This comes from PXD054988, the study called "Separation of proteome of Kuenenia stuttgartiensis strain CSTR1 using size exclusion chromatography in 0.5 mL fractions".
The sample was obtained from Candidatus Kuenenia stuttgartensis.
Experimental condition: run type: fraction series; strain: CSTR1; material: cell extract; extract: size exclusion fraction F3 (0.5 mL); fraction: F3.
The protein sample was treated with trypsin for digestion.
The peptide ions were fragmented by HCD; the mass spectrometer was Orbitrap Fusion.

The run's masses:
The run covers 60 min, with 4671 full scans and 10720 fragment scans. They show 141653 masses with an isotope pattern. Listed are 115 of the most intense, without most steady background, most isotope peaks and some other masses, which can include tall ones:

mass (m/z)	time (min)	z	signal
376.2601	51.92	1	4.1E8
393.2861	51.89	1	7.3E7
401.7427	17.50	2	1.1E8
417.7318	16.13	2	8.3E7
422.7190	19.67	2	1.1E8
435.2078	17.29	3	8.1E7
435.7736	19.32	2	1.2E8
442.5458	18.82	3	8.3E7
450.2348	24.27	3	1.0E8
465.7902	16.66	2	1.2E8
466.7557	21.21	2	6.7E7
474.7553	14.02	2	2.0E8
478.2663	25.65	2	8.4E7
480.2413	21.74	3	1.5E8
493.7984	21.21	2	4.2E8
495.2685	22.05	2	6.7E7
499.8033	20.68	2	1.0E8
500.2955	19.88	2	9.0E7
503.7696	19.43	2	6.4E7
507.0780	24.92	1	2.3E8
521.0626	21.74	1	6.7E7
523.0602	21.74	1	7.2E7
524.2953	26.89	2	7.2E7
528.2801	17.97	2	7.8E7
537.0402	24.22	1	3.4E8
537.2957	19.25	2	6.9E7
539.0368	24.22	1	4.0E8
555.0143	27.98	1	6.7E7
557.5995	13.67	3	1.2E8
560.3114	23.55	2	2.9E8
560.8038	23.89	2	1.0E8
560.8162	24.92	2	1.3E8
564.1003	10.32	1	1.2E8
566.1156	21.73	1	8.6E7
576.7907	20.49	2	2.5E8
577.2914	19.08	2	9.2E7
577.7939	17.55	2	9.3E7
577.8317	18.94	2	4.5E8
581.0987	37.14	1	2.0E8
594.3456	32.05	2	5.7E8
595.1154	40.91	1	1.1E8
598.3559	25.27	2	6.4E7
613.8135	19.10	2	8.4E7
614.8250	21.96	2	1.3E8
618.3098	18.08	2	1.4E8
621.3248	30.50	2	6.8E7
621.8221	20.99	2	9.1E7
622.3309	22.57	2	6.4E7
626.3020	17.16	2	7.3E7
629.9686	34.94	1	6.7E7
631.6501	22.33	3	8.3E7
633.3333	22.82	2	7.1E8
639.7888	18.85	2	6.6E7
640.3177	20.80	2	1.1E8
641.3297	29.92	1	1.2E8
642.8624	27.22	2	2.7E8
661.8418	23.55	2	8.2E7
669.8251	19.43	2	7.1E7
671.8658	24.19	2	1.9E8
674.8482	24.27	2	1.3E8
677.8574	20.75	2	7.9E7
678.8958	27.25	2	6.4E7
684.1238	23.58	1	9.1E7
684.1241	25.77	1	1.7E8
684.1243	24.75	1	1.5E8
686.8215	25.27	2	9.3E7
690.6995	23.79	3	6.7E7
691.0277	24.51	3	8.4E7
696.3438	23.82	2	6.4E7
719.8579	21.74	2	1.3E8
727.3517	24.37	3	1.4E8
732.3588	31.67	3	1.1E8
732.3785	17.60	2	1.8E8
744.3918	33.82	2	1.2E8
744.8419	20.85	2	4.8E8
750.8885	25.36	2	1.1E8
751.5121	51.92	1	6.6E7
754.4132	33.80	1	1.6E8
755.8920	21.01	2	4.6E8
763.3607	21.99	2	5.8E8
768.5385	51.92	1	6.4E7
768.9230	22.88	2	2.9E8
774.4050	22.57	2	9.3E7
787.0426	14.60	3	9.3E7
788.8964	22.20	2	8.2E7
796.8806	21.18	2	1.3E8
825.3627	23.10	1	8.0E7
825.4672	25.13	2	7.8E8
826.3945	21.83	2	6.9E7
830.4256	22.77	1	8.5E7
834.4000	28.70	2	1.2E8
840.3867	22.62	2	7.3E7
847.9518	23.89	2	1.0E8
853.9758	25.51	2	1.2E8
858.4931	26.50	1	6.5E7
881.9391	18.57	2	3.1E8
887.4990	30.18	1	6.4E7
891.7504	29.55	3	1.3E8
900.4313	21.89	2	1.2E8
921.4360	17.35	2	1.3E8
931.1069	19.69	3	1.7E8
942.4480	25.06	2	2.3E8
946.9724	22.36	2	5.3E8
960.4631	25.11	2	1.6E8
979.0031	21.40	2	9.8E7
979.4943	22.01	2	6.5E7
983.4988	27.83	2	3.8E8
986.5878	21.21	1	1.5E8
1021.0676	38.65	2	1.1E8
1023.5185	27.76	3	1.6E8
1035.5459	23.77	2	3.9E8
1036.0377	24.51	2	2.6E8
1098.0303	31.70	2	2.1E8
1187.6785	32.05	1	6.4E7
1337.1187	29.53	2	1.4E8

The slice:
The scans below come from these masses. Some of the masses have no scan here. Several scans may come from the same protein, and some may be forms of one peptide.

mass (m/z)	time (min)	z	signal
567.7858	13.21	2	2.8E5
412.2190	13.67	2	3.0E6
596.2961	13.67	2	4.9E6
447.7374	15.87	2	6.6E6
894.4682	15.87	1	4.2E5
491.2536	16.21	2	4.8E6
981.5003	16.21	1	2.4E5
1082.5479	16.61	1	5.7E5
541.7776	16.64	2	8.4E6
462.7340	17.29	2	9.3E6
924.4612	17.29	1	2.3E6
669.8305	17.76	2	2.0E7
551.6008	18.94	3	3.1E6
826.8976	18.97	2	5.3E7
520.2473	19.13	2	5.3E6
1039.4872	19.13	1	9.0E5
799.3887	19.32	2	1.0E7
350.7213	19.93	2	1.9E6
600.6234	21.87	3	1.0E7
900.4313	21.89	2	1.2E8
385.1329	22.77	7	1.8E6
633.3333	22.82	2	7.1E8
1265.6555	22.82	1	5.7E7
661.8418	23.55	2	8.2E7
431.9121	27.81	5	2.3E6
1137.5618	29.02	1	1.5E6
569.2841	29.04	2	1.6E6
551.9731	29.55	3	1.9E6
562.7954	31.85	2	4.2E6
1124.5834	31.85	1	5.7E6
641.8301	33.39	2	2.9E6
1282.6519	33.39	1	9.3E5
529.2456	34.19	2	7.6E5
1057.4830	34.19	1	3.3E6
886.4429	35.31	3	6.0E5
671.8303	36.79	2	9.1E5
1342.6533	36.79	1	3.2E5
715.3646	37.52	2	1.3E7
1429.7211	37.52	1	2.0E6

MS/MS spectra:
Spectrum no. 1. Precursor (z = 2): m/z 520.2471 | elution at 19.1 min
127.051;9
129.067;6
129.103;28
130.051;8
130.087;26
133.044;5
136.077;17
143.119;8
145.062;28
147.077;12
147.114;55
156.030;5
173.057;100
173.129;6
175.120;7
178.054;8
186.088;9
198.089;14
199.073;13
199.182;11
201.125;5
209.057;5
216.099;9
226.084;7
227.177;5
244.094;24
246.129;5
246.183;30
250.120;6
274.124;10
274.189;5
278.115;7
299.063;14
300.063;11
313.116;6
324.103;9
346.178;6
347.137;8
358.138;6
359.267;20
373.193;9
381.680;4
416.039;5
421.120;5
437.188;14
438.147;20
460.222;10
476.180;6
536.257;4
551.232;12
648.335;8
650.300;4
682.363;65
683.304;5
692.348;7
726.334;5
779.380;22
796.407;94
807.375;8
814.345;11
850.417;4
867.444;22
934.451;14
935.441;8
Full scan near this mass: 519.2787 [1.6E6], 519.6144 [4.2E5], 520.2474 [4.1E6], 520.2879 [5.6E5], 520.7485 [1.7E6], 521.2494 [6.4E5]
Assigned peaks:
y1	147.11
y2	246.18
y3	359.27
y5	682.36
y6	796.41
y7	867.44
b2	173.06
b3	244.09
b4	358.14
y1-H2O	129.10
y1-NH3	130.09
y6-NH3	779.38
y7-NH3	850.42
b3-H2O	226.08
a2	145.06
a3	216.10
internal GA	129.07
internal AN	186.09
internal C(+57.02)L-CO	246.13
internal NY-CO	250.12
internal C(+57.02)L	274.12
internal NY	278.12
internal YC(+57.02)	324.10
internal C(+57.02)LV	373.19
internal YC(+57.02)L	437.19
internal NYC(+57.02)	438.15
internal YC(+57.02)LV	536.26
internal NYC(+57.02)L	551.23
Imm-C(cam)	133.04
Imm-Y	136.08
Candidate peptides:
1. DGANYC(+57.02)LVK, probability 0.99
Protein: S-layer protein (KsCSTR_09970, A0A6G7GLF5, Kuenenia stuttgartiensis)

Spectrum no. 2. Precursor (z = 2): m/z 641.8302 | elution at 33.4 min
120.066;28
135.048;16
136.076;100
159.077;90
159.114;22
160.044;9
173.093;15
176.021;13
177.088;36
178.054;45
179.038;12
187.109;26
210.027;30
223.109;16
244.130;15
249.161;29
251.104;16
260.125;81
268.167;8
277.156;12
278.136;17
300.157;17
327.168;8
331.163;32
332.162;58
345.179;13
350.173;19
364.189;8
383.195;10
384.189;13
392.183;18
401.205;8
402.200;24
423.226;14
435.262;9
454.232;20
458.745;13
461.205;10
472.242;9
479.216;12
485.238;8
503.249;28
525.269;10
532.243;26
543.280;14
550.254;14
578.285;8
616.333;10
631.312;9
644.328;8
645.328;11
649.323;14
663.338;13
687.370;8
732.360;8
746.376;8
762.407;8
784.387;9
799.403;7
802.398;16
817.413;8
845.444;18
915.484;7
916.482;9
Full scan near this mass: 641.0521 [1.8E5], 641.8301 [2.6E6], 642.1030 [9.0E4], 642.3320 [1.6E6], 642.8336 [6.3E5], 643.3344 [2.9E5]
Assigned peaks:
y1	120.07
y2	177.09
y3	278.14
b2	187.11
b3	350.17
b5	578.29
b6	649.32
b7	762.41
y2-H2O	159.08
y3-H2O	260.13
y4-H2O	331.16
y5-H2O	402.20
y6-H2O	503.25
y7-H2O	616.33
y8-H2O	687.37
y9-H2O	802.40
y10-H2O	915.48
b3-H2O	332.16
b6-H2O	631.31
b8-H2O	845.44
b9-H2O	916.48
a2	159.11
internal TA	173.09
internal SY-CO	223.11
internal TAA	244.13
internal YL-CO	249.16
internal SY	251.10
internal YL	277.16
internal LDA	300.16
internal TAAT	345.18
internal SYL	364.19
internal YLD	392.18
internal DALT	401.21
internal SYLD	479.22
Imm-Y	136.08
Candidate peptides:
1. VSYLDALTAATGT, probability 0.99
Protein: S-layer protein (KsCSTR_09970, A0A6G7GLF5, Kuenenia stuttgartiensis)

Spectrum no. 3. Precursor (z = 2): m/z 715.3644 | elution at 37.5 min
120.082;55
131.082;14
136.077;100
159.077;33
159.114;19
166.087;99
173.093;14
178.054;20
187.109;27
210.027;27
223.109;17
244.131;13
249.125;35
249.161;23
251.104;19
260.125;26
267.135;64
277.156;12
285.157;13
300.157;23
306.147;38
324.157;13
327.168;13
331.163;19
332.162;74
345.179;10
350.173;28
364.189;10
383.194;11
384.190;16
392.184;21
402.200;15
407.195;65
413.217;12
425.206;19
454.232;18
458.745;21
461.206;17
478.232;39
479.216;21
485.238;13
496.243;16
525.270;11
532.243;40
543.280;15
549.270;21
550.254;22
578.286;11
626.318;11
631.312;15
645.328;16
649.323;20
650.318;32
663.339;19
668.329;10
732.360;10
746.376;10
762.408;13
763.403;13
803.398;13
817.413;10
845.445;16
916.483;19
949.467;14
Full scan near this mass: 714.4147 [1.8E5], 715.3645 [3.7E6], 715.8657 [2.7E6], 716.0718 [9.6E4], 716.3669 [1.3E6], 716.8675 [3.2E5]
Compared with scan 2, the neutral mass is about 147.07 Da heavier. Shared peaks include scan 2's b2, b3, b5, b6 and b7. Moved by the same mass: scan 2's y1 to 267.14 (y2 here), y2 to 324.16 (y3 here), y3 to 425.21 (y4 here).
Assigned peaks:
y1	166.09
y2	267.14
y3	324.16
y4	425.21
y5	496.24
y7	668.33
b2	187.11
b3	350.17
b5	578.29
b6	649.32
b7	762.41
y2-H2O	249.13
y3-H2O	306.15
y4-H2O	407.20
y5-H2O	478.23
y6-H2O	549.27
y7-H2O	650.32
y8-H2O	763.40
y10-H2O	949.47
b3-H2O	332.16
b6-H2O	631.31
b8-H2O	845.45
b9-H2O	916.48
a2	159.11
internal TG-CO	131.08
internal TG	159.08
internal TA	173.09
internal SY-CO	223.11
internal TAA	244.13
internal YL-CO	249.16
internal SY	251.10
internal TGT	260.13
internal YL	277.16
internal LDA	300.16
internal ATGT	331.16
internal TAAT	345.18
internal SYL	364.19
internal YLD	392.18
internal SYLD	479.22
Imm-F	120.08
Imm-Y	136.08
Candidate peptides:
1. VSYLDALTAATGTF, probability 0.99
Protein: S-layer protein (KsCSTR_09970, A0A6G7GLF5, Kuenenia stuttgartiensis)

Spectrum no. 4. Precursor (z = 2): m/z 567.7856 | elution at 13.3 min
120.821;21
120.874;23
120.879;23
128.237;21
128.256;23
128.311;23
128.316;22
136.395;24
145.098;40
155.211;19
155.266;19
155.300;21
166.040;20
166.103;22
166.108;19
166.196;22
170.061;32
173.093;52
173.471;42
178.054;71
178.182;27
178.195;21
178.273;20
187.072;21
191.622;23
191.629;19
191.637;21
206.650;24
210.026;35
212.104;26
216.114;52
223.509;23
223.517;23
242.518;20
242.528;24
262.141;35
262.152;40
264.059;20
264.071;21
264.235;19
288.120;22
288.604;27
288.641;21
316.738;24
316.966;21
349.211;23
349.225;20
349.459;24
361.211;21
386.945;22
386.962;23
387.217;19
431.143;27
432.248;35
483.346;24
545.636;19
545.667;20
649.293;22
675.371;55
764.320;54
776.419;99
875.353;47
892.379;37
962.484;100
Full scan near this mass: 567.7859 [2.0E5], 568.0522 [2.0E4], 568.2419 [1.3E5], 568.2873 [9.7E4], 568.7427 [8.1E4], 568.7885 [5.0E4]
Assigned peaks:
y2	262.14
y3	361.21
y4	432.25
y7	675.37
y8	776.42
y10	962.48
b2	173.09
b3-H2O	212.10
a2	145.10
internal TGE	288.12
Candidate peptides:
1. ATGETGSVAVDK, probability 0.99
Protein: S-layer protein (KsCSTR_09970, A0A6G7GLF5, Kuenenia stuttgartiensis)

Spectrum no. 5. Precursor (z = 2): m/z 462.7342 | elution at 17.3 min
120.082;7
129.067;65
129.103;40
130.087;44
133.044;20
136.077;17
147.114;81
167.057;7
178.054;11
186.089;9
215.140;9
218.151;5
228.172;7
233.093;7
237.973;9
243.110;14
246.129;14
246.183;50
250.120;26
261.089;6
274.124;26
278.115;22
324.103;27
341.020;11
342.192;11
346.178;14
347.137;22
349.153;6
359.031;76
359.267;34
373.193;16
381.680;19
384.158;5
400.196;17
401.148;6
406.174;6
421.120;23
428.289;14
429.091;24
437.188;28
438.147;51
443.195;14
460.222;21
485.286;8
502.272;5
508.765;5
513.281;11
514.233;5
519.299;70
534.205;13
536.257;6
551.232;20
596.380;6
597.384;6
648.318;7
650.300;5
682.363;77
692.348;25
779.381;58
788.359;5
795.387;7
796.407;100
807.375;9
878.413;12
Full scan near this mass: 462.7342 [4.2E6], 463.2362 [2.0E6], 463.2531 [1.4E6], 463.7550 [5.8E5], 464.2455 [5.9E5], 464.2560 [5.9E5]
Against scan 1, the neutral mass is about 115.03 Da lighter. The peaks in common include that scan's y1, y2, y3, y5 and y6. Moved by the same mass: that scan's b3 to 129.07 (b2 here), b4 to 243.11 (b3 here).
Assigned peaks:
y1	147.11
y2	246.18
y3	359.27
y4	519.30
y5	682.36
y6	796.41
b2	129.07
b3	243.11
b4	406.17
y1-H2O	129.10
y1-NH3	130.09
y2-H2O	228.17
y4-NH3	502.27
y6-NH3	779.38
internal AN	186.09
internal C(+57.02)L-CO	246.13
internal NY-CO	250.12
internal C(+57.02)L	274.12
internal NY	278.12
internal YC(+57.02)	324.10
internal ANY	349.15
internal C(+57.02)LV	373.19
internal YC(+57.02)L	437.19
internal NYC(+57.02)	438.15
internal YC(+57.02)LV	536.26
internal NYC(+57.02)L	551.23
Imm-C(cam)	133.04
Imm-Y	136.08
Candidate peptides:
1. GANYC(+57.02)LVK, probability 0.99
Protein: S-layer protein (KsCSTR_09970, A0A6G7GLF5, Kuenenia stuttgartiensis)

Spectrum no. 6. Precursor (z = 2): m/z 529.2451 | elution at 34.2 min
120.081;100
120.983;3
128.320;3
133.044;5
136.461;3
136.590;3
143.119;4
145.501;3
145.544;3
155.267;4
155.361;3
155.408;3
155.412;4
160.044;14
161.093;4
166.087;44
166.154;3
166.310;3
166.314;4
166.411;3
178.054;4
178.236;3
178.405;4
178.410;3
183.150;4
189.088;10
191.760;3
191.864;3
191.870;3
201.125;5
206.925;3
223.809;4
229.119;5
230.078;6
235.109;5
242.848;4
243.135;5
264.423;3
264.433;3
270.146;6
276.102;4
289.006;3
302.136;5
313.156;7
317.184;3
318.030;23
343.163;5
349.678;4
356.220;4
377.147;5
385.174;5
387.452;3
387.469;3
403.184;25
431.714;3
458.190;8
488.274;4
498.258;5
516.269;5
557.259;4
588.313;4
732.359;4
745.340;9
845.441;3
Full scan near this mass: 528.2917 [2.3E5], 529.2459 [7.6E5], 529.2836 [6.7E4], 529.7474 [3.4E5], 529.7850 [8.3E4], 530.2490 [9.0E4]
Assigned peaks:
y1	166.09
y2	313.16
b2	189.09
b4	403.18
b5	516.27
b7	745.34
b3-H2O	270.15
b4-H2O	385.17
b5-H2O	498.26
a2	161.09
a5	488.27
internal DI-CO	201.13
internal DI	229.12
internal ND	230.08
internal SVD	302.14
internal DIN	343.16
internal NDF	377.15
internal DIND	458.19
Imm-F	120.08
Candidate peptides:
1. TSVDINDFF, probability 0.98
Protein: S-layer protein (KsCSTR_09970, A0A6G7GLF5, Kuenenia stuttgartiensis)

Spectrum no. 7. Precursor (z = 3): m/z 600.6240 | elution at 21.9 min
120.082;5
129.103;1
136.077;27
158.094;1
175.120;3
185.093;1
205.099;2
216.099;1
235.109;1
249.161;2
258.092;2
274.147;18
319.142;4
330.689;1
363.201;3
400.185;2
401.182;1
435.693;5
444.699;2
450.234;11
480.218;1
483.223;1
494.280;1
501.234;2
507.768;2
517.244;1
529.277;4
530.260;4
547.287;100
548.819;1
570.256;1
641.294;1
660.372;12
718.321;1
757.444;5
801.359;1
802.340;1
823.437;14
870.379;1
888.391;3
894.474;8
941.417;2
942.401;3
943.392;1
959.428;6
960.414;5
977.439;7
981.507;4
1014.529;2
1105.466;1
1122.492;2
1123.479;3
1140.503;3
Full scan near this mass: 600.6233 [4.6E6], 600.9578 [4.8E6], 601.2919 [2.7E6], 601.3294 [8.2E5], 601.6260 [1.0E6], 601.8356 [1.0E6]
Assigned peaks:
y1	175.12
y3	363.20
y4	450.23
y5	547.29
y5++	274.15
y6	660.37
y6++	330.69
y7	823.44
y8	894.47
y9	981.51
b2	205.10
b3	319.14
b5	517.24
b7	718.32
b10	977.44
b11	1140.50
y1-NH3	158.09
y5-H2O	529.28
y5-NH3	530.26
b8-H2O	801.36
b8-NH3	802.34
b9-H2O	888.39
b10-H2O	959.43
b10-NH3	960.41
b11-H2O	1122.49
b11-NH3	1123.48
internal PS	185.09
internal NT	216.10
internal AY	235.11
internal NPTS	400.19
internal PTSNT	501.23
Imm-F	120.08
Imm-Y	136.08
Candidate peptides:
1. FGNPTSNTSAYLPSSTR, probability 0.99
Protein: S-layer protein (KsCSTR_09970, A0A6G7GLF5, Kuenenia stuttgartiensis)

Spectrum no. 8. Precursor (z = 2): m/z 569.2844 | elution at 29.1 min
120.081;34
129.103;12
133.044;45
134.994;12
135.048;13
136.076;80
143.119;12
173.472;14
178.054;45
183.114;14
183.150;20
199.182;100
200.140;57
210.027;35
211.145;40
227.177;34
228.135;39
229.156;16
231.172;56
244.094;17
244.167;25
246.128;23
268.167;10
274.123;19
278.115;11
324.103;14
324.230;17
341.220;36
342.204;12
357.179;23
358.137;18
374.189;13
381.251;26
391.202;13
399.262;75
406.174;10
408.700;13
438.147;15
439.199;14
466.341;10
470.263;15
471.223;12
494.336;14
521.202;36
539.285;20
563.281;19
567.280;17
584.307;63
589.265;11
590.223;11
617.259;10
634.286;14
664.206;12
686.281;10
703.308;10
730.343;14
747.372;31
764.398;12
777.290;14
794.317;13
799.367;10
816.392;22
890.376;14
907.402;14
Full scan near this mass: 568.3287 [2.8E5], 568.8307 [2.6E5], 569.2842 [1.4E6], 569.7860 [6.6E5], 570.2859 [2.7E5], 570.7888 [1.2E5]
Assigned peaks:
y2	231.17
y3	391.20
b2	227.18
b3	342.20
b5	470.26
b6	584.31
b7	747.37
b8	907.40
b6-NH3	567.28
b7-NH3	730.34
b8-NH3	890.38
a2	199.18
internal DGA	244.09
internal IDGA	357.18
internal DGAN	358.14
internal GANY	406.17
internal NYC(+57.02)	438.15
Imm-C(cam)	133.04
Imm-Y	136.08
Candidate peptides:
1. LIDGANYC(+57.02)LV, probability 0.99
Protein: S-layer protein (KsCSTR_09970, A0A6G7GLF5, Kuenenia stuttgartiensis)

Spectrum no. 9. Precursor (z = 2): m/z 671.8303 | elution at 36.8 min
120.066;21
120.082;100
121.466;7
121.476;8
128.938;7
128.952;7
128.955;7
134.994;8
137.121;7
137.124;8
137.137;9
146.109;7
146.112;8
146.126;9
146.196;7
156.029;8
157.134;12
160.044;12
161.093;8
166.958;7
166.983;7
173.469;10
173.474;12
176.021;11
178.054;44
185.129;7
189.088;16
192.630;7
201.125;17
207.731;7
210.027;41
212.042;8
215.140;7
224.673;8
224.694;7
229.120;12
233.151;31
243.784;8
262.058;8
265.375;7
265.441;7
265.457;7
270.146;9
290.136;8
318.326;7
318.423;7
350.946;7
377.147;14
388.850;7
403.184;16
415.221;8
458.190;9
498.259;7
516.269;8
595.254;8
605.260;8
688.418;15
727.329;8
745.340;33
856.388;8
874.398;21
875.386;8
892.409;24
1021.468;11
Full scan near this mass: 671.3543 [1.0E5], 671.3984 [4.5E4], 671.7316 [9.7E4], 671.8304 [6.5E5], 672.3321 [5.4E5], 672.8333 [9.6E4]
Compared with scan 6, this peptide measures about 285.17 Da heavier. The peaks in common include that scan's b2, b4, b5 and b7.
Assigned peaks:
y1	120.07
y2	233.15
b2	189.09
b4	403.18
b5	516.27
b7	745.34
b8	892.41
y2-H2O	215.14
b3-H2O	270.15
b5-H2O	498.26
b7-H2O	727.33
b8-H2O	874.40
b8-NH3	875.39
b9-H2O	1021.47
a2	161.09
internal AI-CO	157.13
internal AI	185.13
internal DI-CO	201.13
internal DI	229.12
internal NDF	377.15
internal SVDI	415.22
internal DIND	458.19
Imm-F	120.08
Candidate peptides:
1. TSVDINDFFAIT, probability 0.99
Protein: S-layer protein (KsCSTR_09970, A0A6G7GLF5, Kuenenia stuttgartiensis)

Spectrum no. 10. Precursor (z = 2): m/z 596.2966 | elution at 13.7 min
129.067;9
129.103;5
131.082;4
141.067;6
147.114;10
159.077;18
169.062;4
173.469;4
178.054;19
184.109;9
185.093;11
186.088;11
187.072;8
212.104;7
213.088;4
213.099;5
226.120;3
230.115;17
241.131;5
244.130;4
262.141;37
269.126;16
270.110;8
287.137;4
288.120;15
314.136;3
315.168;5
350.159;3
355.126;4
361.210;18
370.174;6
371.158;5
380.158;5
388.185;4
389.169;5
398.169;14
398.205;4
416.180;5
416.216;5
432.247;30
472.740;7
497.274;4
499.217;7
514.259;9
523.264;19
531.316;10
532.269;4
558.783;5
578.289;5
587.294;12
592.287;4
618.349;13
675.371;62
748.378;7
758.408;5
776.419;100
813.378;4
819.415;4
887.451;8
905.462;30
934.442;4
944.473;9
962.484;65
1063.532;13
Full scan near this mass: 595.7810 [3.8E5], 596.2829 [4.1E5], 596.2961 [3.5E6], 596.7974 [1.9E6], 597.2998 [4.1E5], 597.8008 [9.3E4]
Compared with scan 4, the neutral mass is about 57.02 Da heavier. The peaks in common include scan 4's y2, y3, y4, y7, y8 and y10. Shifted by that mass: scan 4's b2 to 230.12 (b3 here).
Assigned peaks:
y1	147.11
y2	262.14
y3	361.21
y4	432.25
y5	531.32
y6	618.35
y7	675.37
y8	776.42
y9	905.46
y10	962.48
y11	1063.53
y11++	532.27
b2	129.07
b3	230.12
b4	287.14
b5	416.18
y1-H2O	129.10
y2-H2O	244.13
y8-H2O	758.41
y9-H2O	887.45
y10-H2O	944.47
y10-H2O++	472.74
y11-H2O++	523.26
y12-H2O++	558.78
b3-H2O	212.10
b4-H2O	269.13
b5-H2O	398.17
b6-H2O	499.22
b10-H2O	813.38
a5	388.19
p-H2O++	587.29
internal TG-CO	131.08
internal TG-H2O	141.07
internal TG	159.08
internal GE-H2O	169.06
internal GE	187.07
internal TGE-H2O	270.11
internal TGE	288.12
internal GSVA	315.17
internal TGET	389.17
Candidate peptides:
1. GATGETGSVAVDK, probability 0.99
Protein: S-layer protein (KsCSTR_09970, A0A6G7GLF5, Kuenenia stuttgartiensis)

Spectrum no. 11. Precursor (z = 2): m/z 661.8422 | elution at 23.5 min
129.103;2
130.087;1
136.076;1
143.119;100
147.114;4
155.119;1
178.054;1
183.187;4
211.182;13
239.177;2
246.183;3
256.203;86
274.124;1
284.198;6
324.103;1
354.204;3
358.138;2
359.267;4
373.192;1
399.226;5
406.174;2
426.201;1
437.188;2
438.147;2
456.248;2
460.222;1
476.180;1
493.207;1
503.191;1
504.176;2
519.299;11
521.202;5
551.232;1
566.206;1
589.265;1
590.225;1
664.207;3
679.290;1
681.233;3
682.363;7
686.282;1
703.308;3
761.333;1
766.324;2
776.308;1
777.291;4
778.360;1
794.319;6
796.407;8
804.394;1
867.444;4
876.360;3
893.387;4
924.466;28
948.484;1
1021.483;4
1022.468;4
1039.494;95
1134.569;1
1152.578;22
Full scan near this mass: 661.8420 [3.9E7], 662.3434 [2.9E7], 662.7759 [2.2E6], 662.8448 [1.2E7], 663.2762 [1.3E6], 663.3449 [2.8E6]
Relative to scan 1, the neutral mass is about 283.19 Da heavier. Recurring here: that scan's y1, y2, y3, y5, y6 and y7. Shifted by that mass: scan 1's b2 to 456.25 (b4 here).
Assigned peaks:
y1	147.11
y2	246.18
y3	359.27
y4	519.30
y5	682.36
y6	796.41
y7	867.44
y8	924.47
y9	1039.49
y10	1152.58
b2	284.20
b3	399.23
b4	456.25
b7	804.39
y1-H2O	129.10
y1-NH3	130.09
y9-H2O	1021.48
y9-NH3	1022.47
y10-H2O	1134.57
a1	143.12
a2	256.20
internal C(+57.02)L	274.12
internal YC(+57.02)	324.10
internal DGAN	358.14
internal C(+57.02)LV	373.19
internal GANY	406.17
internal YC(+57.02)L	437.19
internal NYC(+57.02)	438.15
internal NYC(+57.02)L	551.23
Imm-Y	136.08
Candidate peptides:
1. (+57.02)-LIDGANYC(+57.02)LVK, probability 0.80
Protein: S-layer protein (KsCSTR_09970, A0A6G7GLF5, Kuenenia stuttgartiensis), if the peptide is right

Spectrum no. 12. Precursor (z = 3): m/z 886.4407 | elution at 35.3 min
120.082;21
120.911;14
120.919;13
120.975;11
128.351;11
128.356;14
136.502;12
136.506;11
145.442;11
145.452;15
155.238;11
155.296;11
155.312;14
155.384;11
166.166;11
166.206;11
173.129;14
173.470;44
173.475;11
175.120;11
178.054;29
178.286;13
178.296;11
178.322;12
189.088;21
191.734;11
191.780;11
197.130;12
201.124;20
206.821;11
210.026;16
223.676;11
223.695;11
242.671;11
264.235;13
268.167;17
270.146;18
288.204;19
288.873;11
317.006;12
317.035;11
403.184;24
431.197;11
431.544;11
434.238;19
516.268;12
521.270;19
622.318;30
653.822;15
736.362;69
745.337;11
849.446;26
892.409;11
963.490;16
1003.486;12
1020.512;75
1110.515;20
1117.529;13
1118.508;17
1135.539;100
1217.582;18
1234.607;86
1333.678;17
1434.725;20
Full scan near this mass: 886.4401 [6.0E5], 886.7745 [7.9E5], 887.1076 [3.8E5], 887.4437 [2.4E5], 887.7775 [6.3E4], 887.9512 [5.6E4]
Compared with scan 9, the neutral mass is about 1314.65 Da heavier. Recurring here: scan 9's b2, b4, b5, b7 and b8. Shifted by that mass: scan 9's y1 to 1434.73 (y14 here).
Assigned peaks:
y1	175.12
y4	434.24
y5	521.27
y6	622.32
y7	736.36
y8	849.45
y9	963.49
y10	1020.51
y11	1135.54
y12	1234.61
y13	1333.68
y14	1434.73
b2	189.09
b4	403.18
b5	516.27
b7	745.34
b8	892.41
b10	1110.52
y10-NH3	1003.49
y11-H2O	1117.53
y11-NH3	1118.51
y12-NH3	1217.58
b3-H2O	270.15
internal TV-CO	173.13
internal TV	201.12
Imm-F	120.08
Candidate peptides:
1. TSVDINDFFAITVVDGNLNTSSTAR, probability 0.99
Protein: S-layer protein (KsCSTR_09970, A0A6G7GLF5, Kuenenia stuttgartiensis)

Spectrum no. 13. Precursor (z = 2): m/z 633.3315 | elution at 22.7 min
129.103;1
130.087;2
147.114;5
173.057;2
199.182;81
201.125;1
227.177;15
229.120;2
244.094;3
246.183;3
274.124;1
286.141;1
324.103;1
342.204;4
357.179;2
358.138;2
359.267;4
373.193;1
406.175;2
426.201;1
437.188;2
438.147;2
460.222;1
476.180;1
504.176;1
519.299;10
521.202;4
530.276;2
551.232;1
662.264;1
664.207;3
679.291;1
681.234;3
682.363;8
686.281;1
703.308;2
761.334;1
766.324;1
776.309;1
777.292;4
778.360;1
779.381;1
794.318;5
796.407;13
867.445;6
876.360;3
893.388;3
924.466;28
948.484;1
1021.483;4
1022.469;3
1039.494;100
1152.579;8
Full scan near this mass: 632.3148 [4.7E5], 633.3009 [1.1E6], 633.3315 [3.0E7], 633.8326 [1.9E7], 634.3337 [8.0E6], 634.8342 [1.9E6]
Against scan 8, this peptide measures about 128.09 Da heavier. Recurring here: that scan's b2 and b3. Moved by the same mass: that scan's y2 to 359.27 (y3 here), y3 to 519.30 (y4 here).
Assigned peaks:
y1	147.11
y2	246.18
y3	359.27
y4	519.30
y5	682.36
y6	796.41
y7	867.45
y8	924.47
y9	1039.49
y10	1152.58
b2	227.18
b3	342.20
y1-H2O	129.10
y1-NH3	130.09
y6-NH3	779.38
y9-H2O	1021.48
y9-NH3	1022.47
a2	199.18
internal DG	173.06
internal ID-CO	201.13
internal ID	229.12
internal DGA	244.09
internal C(+57.02)L	274.12
internal IDG	286.14
internal YC(+57.02)	324.10
internal IDGA	357.18
internal DGAN	358.14
internal C(+57.02)LV	373.19
internal GANY	406.18
internal YC(+57.02)L	437.19
internal NYC(+57.02)	438.15
internal NYC(+57.02)L	551.23
Candidate peptides:
1. LIDGANYC(+57.02)LVK, probability 0.99
Protein: S-layer protein (KsCSTR_09970, A0A6G7GLF5, Kuenenia stuttgartiensis)

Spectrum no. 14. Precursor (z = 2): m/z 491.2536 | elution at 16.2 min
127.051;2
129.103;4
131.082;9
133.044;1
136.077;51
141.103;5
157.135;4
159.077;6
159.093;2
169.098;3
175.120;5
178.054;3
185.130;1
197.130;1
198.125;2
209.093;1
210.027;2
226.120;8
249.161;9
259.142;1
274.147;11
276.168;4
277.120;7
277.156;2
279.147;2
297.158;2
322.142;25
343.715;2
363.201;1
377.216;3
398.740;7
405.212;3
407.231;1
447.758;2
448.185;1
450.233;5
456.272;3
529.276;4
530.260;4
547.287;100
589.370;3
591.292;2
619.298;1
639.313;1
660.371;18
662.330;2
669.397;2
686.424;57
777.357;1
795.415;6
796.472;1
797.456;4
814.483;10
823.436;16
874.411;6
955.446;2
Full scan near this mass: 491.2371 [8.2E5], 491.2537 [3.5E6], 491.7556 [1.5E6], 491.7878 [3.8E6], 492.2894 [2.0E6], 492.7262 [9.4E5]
Compared with scan 7, the neutral mass is about 818.36 Da lighter. Recurring here: scan 7's y1, y3, y4, y5, y5++, y6 and y7. Moved by the same mass: that scan's b10 to 159.08 (b2 here), b11 to 322.14 (b3 here).
Assigned peaks:
y1	175.12
y2	276.17
y3	363.20
y4	450.23
y5	547.29
y5++	274.15
y6	660.37
y7	823.44
b2	159.08
b3	322.14
y2-NH3	259.14
y5-H2O	529.28
y5-NH3	530.26
a2	131.08
internal YL-CO	249.16
internal YL	277.16
Imm-Y	136.08
Candidate peptides:
1. SAYLPSSTR, probability 0.99
Protein: S-layer protein (KsCSTR_09970, A0A6G7GLF5, Kuenenia stuttgartiensis)

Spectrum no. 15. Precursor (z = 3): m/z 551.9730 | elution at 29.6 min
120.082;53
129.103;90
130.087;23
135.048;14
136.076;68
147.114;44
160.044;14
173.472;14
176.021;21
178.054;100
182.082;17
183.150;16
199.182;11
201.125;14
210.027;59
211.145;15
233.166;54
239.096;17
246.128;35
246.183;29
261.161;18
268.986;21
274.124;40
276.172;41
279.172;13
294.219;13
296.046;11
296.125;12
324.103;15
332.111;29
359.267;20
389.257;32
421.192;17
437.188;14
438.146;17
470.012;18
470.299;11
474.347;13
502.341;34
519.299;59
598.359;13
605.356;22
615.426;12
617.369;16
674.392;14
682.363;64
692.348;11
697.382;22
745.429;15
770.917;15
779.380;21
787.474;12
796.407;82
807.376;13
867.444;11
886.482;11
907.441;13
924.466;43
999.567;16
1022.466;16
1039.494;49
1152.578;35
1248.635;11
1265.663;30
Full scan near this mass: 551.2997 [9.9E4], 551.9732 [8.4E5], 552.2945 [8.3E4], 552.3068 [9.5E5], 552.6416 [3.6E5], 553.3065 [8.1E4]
Compared with scan 13, this peptide measures about 388.25 Da heavier. Recurring here: that scan's y3, y4, y5, y6, y7, y8, y9 and y10. Moved by the same mass: scan 13's b2 to 615.43 (b5 here).
Assigned peaks:
y1	147.11
y2	246.18
y3	359.27
y4	519.30
y5	682.36
y6	796.41
y7	867.44
y8	924.47
y9	1039.49
y10	1152.58
y11	1265.66
y12++	697.38
y13++	770.92
b2	261.16
b3	389.26
b4	502.34
b5	615.43
b7	787.47
y1-H2O	129.10
y1-NH3	130.09
y6-NH3	779.38
y8-NH3	907.44
y9-NH3	1022.47
y11-NH3	1248.64
a2	233.17
a4	474.35
internal C(+57.02)L-CO	246.13
internal C(+57.02)L	274.12
internal FK	276.17
internal YC(+57.02)	324.10
internal YC(+57.02)L	437.19
internal NYC(+57.02)	438.15
internal KLID	470.30
Imm-F	120.08
Imm-Y	136.08
Candidate peptides:
1. IFKLIDGANYC(+57.02)LVK, probability 0.99
Protein: S-layer protein (KsCSTR_09970, A0A6G7GLF5, Kuenenia stuttgartiensis)

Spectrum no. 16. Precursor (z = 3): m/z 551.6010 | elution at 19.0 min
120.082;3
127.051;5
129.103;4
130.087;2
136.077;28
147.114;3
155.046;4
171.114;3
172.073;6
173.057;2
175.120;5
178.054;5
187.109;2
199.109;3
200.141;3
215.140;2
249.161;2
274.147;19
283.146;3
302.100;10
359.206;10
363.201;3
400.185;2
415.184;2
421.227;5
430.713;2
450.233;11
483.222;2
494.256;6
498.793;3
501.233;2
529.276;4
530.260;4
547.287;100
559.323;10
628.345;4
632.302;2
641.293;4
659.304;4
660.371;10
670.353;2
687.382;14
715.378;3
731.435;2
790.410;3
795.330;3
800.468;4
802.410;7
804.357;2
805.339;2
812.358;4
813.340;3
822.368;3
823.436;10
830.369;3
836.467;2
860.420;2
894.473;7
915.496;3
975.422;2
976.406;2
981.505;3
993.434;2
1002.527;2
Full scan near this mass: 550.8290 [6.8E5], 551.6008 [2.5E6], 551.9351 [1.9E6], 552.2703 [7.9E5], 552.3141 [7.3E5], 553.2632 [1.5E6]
Relative to scan 7, this peptide measures about 147.07 Da lighter. The peaks in common include that scan's y3, y4, y5, y5++, y6, y7, y8 and y9. Shifted by that mass: that scan's b3 to 172.07 (b2 here), b10 to 830.37 (b9 here), b11 to 993.43 (b10 here).
Assigned peaks:
y1	175.12
y3	363.20
y4	450.23
y5	547.29
y5++	274.15
y6	660.37
y7	823.44
y8	894.47
y9	981.51
b2	172.07
b9	830.37
b10	993.43
y5-H2O	529.28
y5-NH3	530.26
b2-NH3	155.05
b9-H2O	812.36
b9-NH3	813.34
b10-H2O	975.42
b10-NH3	976.41
internal PT-CO	171.11
internal PT	199.11
internal NPTS	400.19
internal PTSNT	501.23
Imm-Y	136.08
Candidate peptides:
1. GNPTSNTSAYLPSSTR, probability 0.99
Protein: S-layer protein (KsCSTR_09970, A0A6G7GLF5, Kuenenia stuttgartiensis)

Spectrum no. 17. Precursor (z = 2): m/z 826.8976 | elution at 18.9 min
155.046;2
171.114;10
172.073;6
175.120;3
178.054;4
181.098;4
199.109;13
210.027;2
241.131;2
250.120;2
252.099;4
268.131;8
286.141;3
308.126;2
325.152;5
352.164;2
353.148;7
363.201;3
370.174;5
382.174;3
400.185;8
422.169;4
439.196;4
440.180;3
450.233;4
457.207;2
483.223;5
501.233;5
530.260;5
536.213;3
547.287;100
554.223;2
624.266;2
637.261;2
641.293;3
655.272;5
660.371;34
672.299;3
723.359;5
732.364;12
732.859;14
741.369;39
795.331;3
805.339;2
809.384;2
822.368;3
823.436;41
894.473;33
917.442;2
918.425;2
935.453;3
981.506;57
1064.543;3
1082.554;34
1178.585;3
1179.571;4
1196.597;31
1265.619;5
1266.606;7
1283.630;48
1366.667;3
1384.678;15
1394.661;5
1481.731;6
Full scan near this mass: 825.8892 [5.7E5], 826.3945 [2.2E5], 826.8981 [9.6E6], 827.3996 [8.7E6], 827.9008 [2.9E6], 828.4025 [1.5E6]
The same neutral mass as scan 16, in a different charge state and at about the same time. Recurring here: scan 16's y1, y3, y4, y5, y6, y7, y8 and y9.
Assigned peaks:
y1	175.12
y3	363.20
y4	450.23
y5	547.29
y6	660.37
y7	823.44
y8	894.47
y9	981.51
y10	1082.55
y11	1196.60
y12	1283.63
y13	1384.68
y14	1481.73
y14++	741.37
b2	172.07
b4	370.17
b5	457.21
b7	672.30
y5-NH3	530.26
y10-H2O	1064.54
y11-H2O	1178.59
y11-NH3	1179.57
y12-H2O	1265.62
y12-NH3	1266.61
y13-H2O	1366.67
y14-H2O++	732.36
y14-NH3++	732.86
b2-NH3	155.05
b3-NH3	252.10
b4-H2O	352.16
b4-NH3	353.15
b5-H2O	439.20
b5-NH3	440.18
b6-NH3	554.22
b7-NH3	655.27
a3	241.13
internal PT-CO	171.11
internal PT-H2O	181.10
internal PT	199.11
internal PTS-H2O	268.13
internal PTS	286.14
internal NPTS	400.19
internal PTSNT	501.23
Candidate peptides:
1. GNPTSNTSAYLPSSTR, probability 0.99
Protein: S-layer protein (KsCSTR_09970, A0A6G7GLF5, Kuenenia stuttgartiensis)

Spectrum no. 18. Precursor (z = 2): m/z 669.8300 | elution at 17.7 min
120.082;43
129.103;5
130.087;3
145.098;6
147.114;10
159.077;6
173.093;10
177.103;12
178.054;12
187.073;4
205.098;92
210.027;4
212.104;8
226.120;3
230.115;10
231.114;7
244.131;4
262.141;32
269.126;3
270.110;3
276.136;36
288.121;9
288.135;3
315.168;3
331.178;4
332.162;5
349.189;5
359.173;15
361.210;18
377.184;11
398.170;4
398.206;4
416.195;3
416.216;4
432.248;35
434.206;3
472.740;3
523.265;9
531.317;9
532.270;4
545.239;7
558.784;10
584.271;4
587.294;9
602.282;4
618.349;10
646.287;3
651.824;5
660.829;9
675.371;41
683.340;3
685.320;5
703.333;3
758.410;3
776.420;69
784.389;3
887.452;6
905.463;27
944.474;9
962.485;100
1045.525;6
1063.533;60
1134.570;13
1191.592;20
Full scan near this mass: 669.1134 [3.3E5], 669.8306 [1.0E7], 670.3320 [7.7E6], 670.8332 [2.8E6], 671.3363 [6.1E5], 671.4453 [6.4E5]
Relative to scan 10, this peptide measures about 147.07 Da heavier. Recurring here: scan 10's y5, y6, y7, y8, y9, y10, y11 and y11++. Shifted by that mass: scan 10's b2 to 276.14 (b3 here), b3 to 377.18 (b4 here), b4 to 434.21 (b5 here).
Assigned peaks:
y1	147.11
y2	262.14
y3	361.21
y4	432.25
y5	531.32
y6	618.35
y7	675.37
y8	776.42
y9	905.46
y10	962.49
y11	1063.53
y11++	532.27
y12	1134.57
y13	1191.59
b2	205.10
b3	276.14
b4	377.18
b5	434.21
y1-H2O	129.10
y1-NH3	130.09
y2-H2O	244.13
y8-H2O	758.41
y9-H2O	887.45
y10-H2O	944.47
y10-H2O++	472.74
y11-H2O	1045.53
y11-H2O++	523.27
y12-H2O++	558.78
y13-H2O++	587.29
b4-H2O	359.17
b5-H2O	416.20
b6-H2O	545.24
b7-H2O	646.29
a2	177.10
a4	349.19
p-H2O++	660.83
internal AT-CO	145.10
internal TG	159.08
internal AT	173.09
internal GE	187.07
internal GAT-H2O	212.10
internal GAT	230.12
internal TGE-H2O	270.11
internal TGE	288.12
internal GSVA	315.17
Imm-F	120.08
Candidate peptides:
1. FGATGETGSVAVDK, probability 0.99
Protein: S-layer protein (KsCSTR_09970, A0A6G7GLF5, Kuenenia stuttgartiensis)

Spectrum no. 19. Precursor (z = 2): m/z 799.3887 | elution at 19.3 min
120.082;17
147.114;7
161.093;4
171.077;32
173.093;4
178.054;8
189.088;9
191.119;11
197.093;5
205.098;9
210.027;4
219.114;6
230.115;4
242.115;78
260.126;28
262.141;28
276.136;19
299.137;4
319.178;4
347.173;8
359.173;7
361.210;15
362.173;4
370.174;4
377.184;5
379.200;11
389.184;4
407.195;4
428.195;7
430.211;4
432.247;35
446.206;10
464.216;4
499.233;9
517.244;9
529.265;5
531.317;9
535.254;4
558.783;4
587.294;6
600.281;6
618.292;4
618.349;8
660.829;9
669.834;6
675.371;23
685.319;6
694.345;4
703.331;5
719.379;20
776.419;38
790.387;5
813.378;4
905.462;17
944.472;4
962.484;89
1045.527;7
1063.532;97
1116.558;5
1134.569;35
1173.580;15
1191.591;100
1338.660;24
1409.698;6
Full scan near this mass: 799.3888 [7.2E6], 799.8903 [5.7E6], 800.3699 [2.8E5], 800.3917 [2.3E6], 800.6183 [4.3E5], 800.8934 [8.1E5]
Relative to scan 18, the neutral mass is about 259.12 Da heavier. Recurring here: scan 18's y6, y7, y8, y9, y10, y11, y12 and y13. Shifted by that mass: scan 18's b2 to 464.22 (b5 here), b3 to 535.25 (b6 here).
Assigned peaks:
y1	147.11
y2	262.14
y3	361.21
y4	432.25
y5	531.32
y6	618.35
y7	675.37
y8	776.42
y9	905.46
y10	962.48
y11	1063.53
y12	1134.57
y13	1191.59
y14	1338.66
y14++	669.83
y15	1409.70
b2	189.09
b3	260.13
b4	407.20
b5	464.22
b6	535.25
y10-H2O	944.47
y11-H2O	1045.53
y12-H2O	1116.56
y12-H2O++	558.78
y13-H2O	1173.58
y13-H2O++	587.29
y14-H2O++	660.83
b2-H2O	171.08
b3-H2O	242.12
b4-H2O	389.18
b5-H2O	446.21
b6-H2O	517.24
b7-H2O	618.29
a2	161.09
a4	379.20
p-H2O++	790.39
internal TA	173.09
internal AF-CO	191.12
internal FG	205.10
internal AF	219.11
internal GAT	230.12
internal AFG	276.14
internal AFGA	347.17
internal TAFG	377.18
Imm-F	120.08
Candidate peptides:
1. STAFGATGETGSVAVDK, probability 0.99
Protein: S-layer protein (KsCSTR_09970, A0A6G7GLF5, Kuenenia stuttgartiensis)

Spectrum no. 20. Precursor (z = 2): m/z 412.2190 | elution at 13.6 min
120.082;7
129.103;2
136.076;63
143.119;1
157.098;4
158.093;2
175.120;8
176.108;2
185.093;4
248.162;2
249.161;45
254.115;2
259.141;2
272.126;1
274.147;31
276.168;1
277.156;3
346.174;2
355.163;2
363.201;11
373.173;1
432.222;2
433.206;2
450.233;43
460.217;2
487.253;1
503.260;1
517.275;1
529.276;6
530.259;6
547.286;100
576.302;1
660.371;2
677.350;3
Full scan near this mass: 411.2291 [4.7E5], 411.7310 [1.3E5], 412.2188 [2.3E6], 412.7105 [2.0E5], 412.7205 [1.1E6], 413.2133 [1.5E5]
Compared with scan 14, this peptide measures about 158.07 Da lighter. The peaks in common include that scan's y1, y2, y3, y4, y5, y5++ and y6.
Assigned peaks:
y1	175.12
y2	276.17
y3	363.20
y4	450.23
y5	547.29
y5++	274.15
y6	660.37
b2	277.16
y1-NH3	158.09
y3-NH3	346.17
y4-H2O	432.22
y4-NH3	433.21
y5-H2O	529.28
b5-H2O	530.26
a2	249.16
internal PS-CO	157.10
internal PS	185.09
internal PSS-H2O	254.12
internal PSS	272.13
internal PSST	373.17
Imm-Y	136.08
Candidate peptides:
1. YLPSSTR, probability 0.99
Protein: S-layer protein (KsCSTR_09970, A0A6G7GLF5, Kuenenia stuttgartiensis)

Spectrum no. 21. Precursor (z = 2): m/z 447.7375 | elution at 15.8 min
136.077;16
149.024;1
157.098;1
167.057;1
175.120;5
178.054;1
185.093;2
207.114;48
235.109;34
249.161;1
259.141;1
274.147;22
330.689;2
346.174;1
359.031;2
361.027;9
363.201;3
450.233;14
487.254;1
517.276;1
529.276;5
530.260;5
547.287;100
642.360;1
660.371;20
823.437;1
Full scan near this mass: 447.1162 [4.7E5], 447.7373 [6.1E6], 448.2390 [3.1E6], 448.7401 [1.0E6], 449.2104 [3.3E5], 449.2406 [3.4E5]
Against scan 20, this peptide measures about 71.04 Da heavier. Recurring here: scan 20's y1, y3, y4, y5, y5++ and y6.
Assigned peaks:
y1	175.12
y3	363.20
y4	450.23
y5	547.29
y5++	274.15
y6	660.37
y6++	330.69
y7	823.44
b2	235.11
y2-NH3	259.14
y3-NH3	346.17
y5-H2O	529.28
y5-NH3	530.26
y6-H2O	642.36
a2	207.11
internal PS-CO	157.10
internal PS	185.09
Imm-Y	136.08
Candidate peptides:
1. AYLPSSTR, probability 0.99
Protein: S-layer protein (KsCSTR_09970, A0A6G7GLF5, Kuenenia stuttgartiensis)

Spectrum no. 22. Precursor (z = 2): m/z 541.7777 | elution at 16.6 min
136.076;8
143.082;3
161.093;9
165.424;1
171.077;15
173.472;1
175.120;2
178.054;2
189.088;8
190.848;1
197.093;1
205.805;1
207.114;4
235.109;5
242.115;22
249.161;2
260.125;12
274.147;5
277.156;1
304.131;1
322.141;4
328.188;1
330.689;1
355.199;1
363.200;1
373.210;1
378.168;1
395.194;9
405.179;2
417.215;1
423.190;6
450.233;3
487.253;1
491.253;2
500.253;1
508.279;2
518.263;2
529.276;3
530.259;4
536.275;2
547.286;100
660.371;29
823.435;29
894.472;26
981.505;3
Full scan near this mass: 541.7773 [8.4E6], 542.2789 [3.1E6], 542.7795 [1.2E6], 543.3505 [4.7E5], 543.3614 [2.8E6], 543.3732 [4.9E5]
Against scan 14, the neutral mass is about 101.05 Da heavier. Shared peaks include scan 14's y1, y3, y4, y5, y5++, y6 and y7. Shifted by that mass: scan 14's b2 to 260.13 (b3 here), b3 to 423.19 (b4 here).
Assigned peaks:
y1	175.12
y3	363.20
y4	450.23
y5	547.29
y5++	274.15
y6	660.37
y6++	330.69
y7	823.44
y8	894.47
y9	981.51
y9++	491.25
b2	189.09
b3	260.13
b4	423.19
b5	536.28
y5-H2O	529.28
y5-NH3	530.26
b2-H2O	171.08
b3-H2O	242.12
b4-H2O	405.18
b5-H2O	518.26
a2	161.09
a4	395.19
a5	508.28
internal AY-CO	207.11
internal AY	235.11
internal YL-CO	249.16
internal YL	277.16
internal SAY-H2O	304.13
internal SAY	322.14
Imm-Y	136.08
Candidate peptides:
1. TSAYLPSSTR, probability 0.99
Protein: S-layer protein (KsCSTR_09970, A0A6G7GLF5, Kuenenia stuttgartiensis)

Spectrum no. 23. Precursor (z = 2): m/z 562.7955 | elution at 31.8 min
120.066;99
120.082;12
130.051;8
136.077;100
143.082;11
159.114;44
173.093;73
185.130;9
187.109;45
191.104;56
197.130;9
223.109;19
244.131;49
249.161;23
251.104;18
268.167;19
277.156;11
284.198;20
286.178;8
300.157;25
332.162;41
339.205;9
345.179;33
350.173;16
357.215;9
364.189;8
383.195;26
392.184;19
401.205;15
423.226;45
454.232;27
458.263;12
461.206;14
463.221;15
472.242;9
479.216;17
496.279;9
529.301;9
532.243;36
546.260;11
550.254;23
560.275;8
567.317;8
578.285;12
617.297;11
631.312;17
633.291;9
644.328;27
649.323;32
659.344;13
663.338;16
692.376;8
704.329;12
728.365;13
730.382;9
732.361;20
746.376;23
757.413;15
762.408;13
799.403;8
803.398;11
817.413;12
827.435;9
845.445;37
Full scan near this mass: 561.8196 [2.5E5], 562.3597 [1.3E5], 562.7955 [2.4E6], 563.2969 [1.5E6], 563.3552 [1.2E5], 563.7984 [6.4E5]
Relative to scan 2, this peptide measures about 158.07 Da lighter. Shared peaks include scan 2's b2, b3, b5, b6, b7 and y1.
Assigned peaks:
y1	120.07
y2	191.10
b2	187.11
b3	350.17
b5	578.29
b6	649.32
b7	762.41
y2-H2O	173.09
y3-H2O	244.13
y4-H2O	345.18
y5-H2O	458.26
y6-H2O	529.30
y7-H2O	644.33
y8-H2O	757.41
b3-H2O	332.16
b5-H2O	560.28
b6-H2O	631.31
b8-H2O	845.45
a2	159.11
internal AA	143.08
internal AL	185.13
internal SY-CO	223.11
internal YL-CO	249.16
internal SY	251.10
internal ALT-H2O	268.17
internal YL	277.16
internal ALT	286.18
internal LDA	300.16
internal ALTA	357.22
internal SYL	364.19
internal YLD	392.18
internal DALT	401.21
internal YLDA	463.22
internal SYLD	479.22
Imm-Y	136.08
Candidate peptides:
1. VSYLDALTAAT, probability 0.99
Protein: S-layer protein (KsCSTR_09970, A0A6G7GLF5, Kuenenia stuttgartiensis)

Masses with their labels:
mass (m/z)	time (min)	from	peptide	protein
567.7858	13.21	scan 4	ATGETGSVAVDK	S-layer protein (A0A6G7GLF5)
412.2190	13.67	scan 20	YLPSSTR	S-layer protein (A0A6G7GLF5)
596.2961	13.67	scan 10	GATGETGSVAVDK	S-layer protein (A0A6G7GLF5)
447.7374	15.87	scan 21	AYLPSSTR	S-layer protein (A0A6G7GLF5)
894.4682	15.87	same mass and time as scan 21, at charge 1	AYLPSSTR	S-layer protein (A0A6G7GLF5)
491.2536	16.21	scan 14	SAYLPSSTR	S-layer protein (A0A6G7GLF5)
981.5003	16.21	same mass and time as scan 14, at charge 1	SAYLPSSTR	S-layer protein (A0A6G7GLF5)
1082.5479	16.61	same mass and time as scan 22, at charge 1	TSAYLPSSTR	S-layer protein (A0A6G7GLF5)
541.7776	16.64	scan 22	TSAYLPSSTR	S-layer protein (A0A6G7GLF5)
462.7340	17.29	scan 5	GANYC(+57.02)LVK	S-layer protein (A0A6G7GLF5)
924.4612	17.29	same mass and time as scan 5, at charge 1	GANYC(+57.02)LVK	S-layer protein (A0A6G7GLF5)
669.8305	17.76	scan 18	FGATGETGSVAVDK	S-layer protein (A0A6G7GLF5)
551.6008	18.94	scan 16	GNPTSNTSAYLPSSTR	S-layer protein (A0A6G7GLF5)
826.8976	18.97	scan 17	GNPTSNTSAYLPSSTR	S-layer protein (A0A6G7GLF5)
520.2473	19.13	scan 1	DGANYC(+57.02)LVK	S-layer protein (A0A6G7GLF5)
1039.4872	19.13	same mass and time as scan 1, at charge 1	DGANYC(+57.02)LVK	S-layer protein (A0A6G7GLF5)
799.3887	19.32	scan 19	STAFGATGETGSVAVDK	S-layer protein (A0A6G7GLF5)
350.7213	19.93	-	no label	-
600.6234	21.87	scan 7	FGNPTSNTSAYLPSSTR	S-layer protein (A0A6G7GLF5)
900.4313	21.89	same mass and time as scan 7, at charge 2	FGNPTSNTSAYLPSSTR	S-layer protein (A0A6G7GLF5)
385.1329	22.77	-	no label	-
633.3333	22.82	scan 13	LIDGANYC(+57.02)LVK	S-layer protein (A0A6G7GLF5)
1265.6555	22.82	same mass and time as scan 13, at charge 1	LIDGANYC(+57.02)LVK	S-layer protein (A0A6G7GLF5)
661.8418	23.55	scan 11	(+57.02)-LIDGANYC(+57.02)LVK (uncertain)	S-layer protein (A0A6G7GLF5), if the peptide is right
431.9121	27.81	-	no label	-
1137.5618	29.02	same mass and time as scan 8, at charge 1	LIDGANYC(+57.02)LV	S-layer protein (A0A6G7GLF5)
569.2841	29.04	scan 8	LIDGANYC(+57.02)LV	S-layer protein (A0A6G7GLF5)
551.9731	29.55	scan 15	IFKLIDGANYC(+57.02)LVK	S-layer protein (A0A6G7GLF5)
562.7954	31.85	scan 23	VSYLDALTAAT	S-layer protein (A0A6G7GLF5)
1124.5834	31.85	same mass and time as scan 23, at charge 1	VSYLDALTAAT	S-layer protein (A0A6G7GLF5)
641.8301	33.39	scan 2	VSYLDALTAATGT	S-layer protein (A0A6G7GLF5)
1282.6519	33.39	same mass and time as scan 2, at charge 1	VSYLDALTAATGT	S-layer protein (A0A6G7GLF5)
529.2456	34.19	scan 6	TSVDINDFF	S-layer protein (A0A6G7GLF5)
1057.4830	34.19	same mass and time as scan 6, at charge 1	TSVDINDFF	S-layer protein (A0A6G7GLF5)
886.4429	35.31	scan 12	TSVDINDFFAITVVDGNLNTSSTAR	S-layer protein (A0A6G7GLF5)
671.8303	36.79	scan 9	TSVDINDFFAIT	S-layer protein (A0A6G7GLF5)
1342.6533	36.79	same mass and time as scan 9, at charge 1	TSVDINDFFAIT	S-layer protein (A0A6G7GLF5)
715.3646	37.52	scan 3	VSYLDALTAATGTF	S-layer protein (A0A6G7GLF5)
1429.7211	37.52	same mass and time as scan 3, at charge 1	VSYLDALTAATGTF	S-layer protein (A0A6G7GLF5)

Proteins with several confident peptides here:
- Scans 1, 2, 3, 4, 5, 6, 7, 8, 9, 10, 12, 13, 14, 15, 16, 17, 18, 19, 20, 21, 22 and 23: 21 peptides of S-layer protein (KsCSTR_09970, A0A6G7GLF5, Kuenenia stuttgartiensis). These scans cover residues 402-432, 481-494 and 500-541 of its 1563 residues. Scan 11 may belong here too.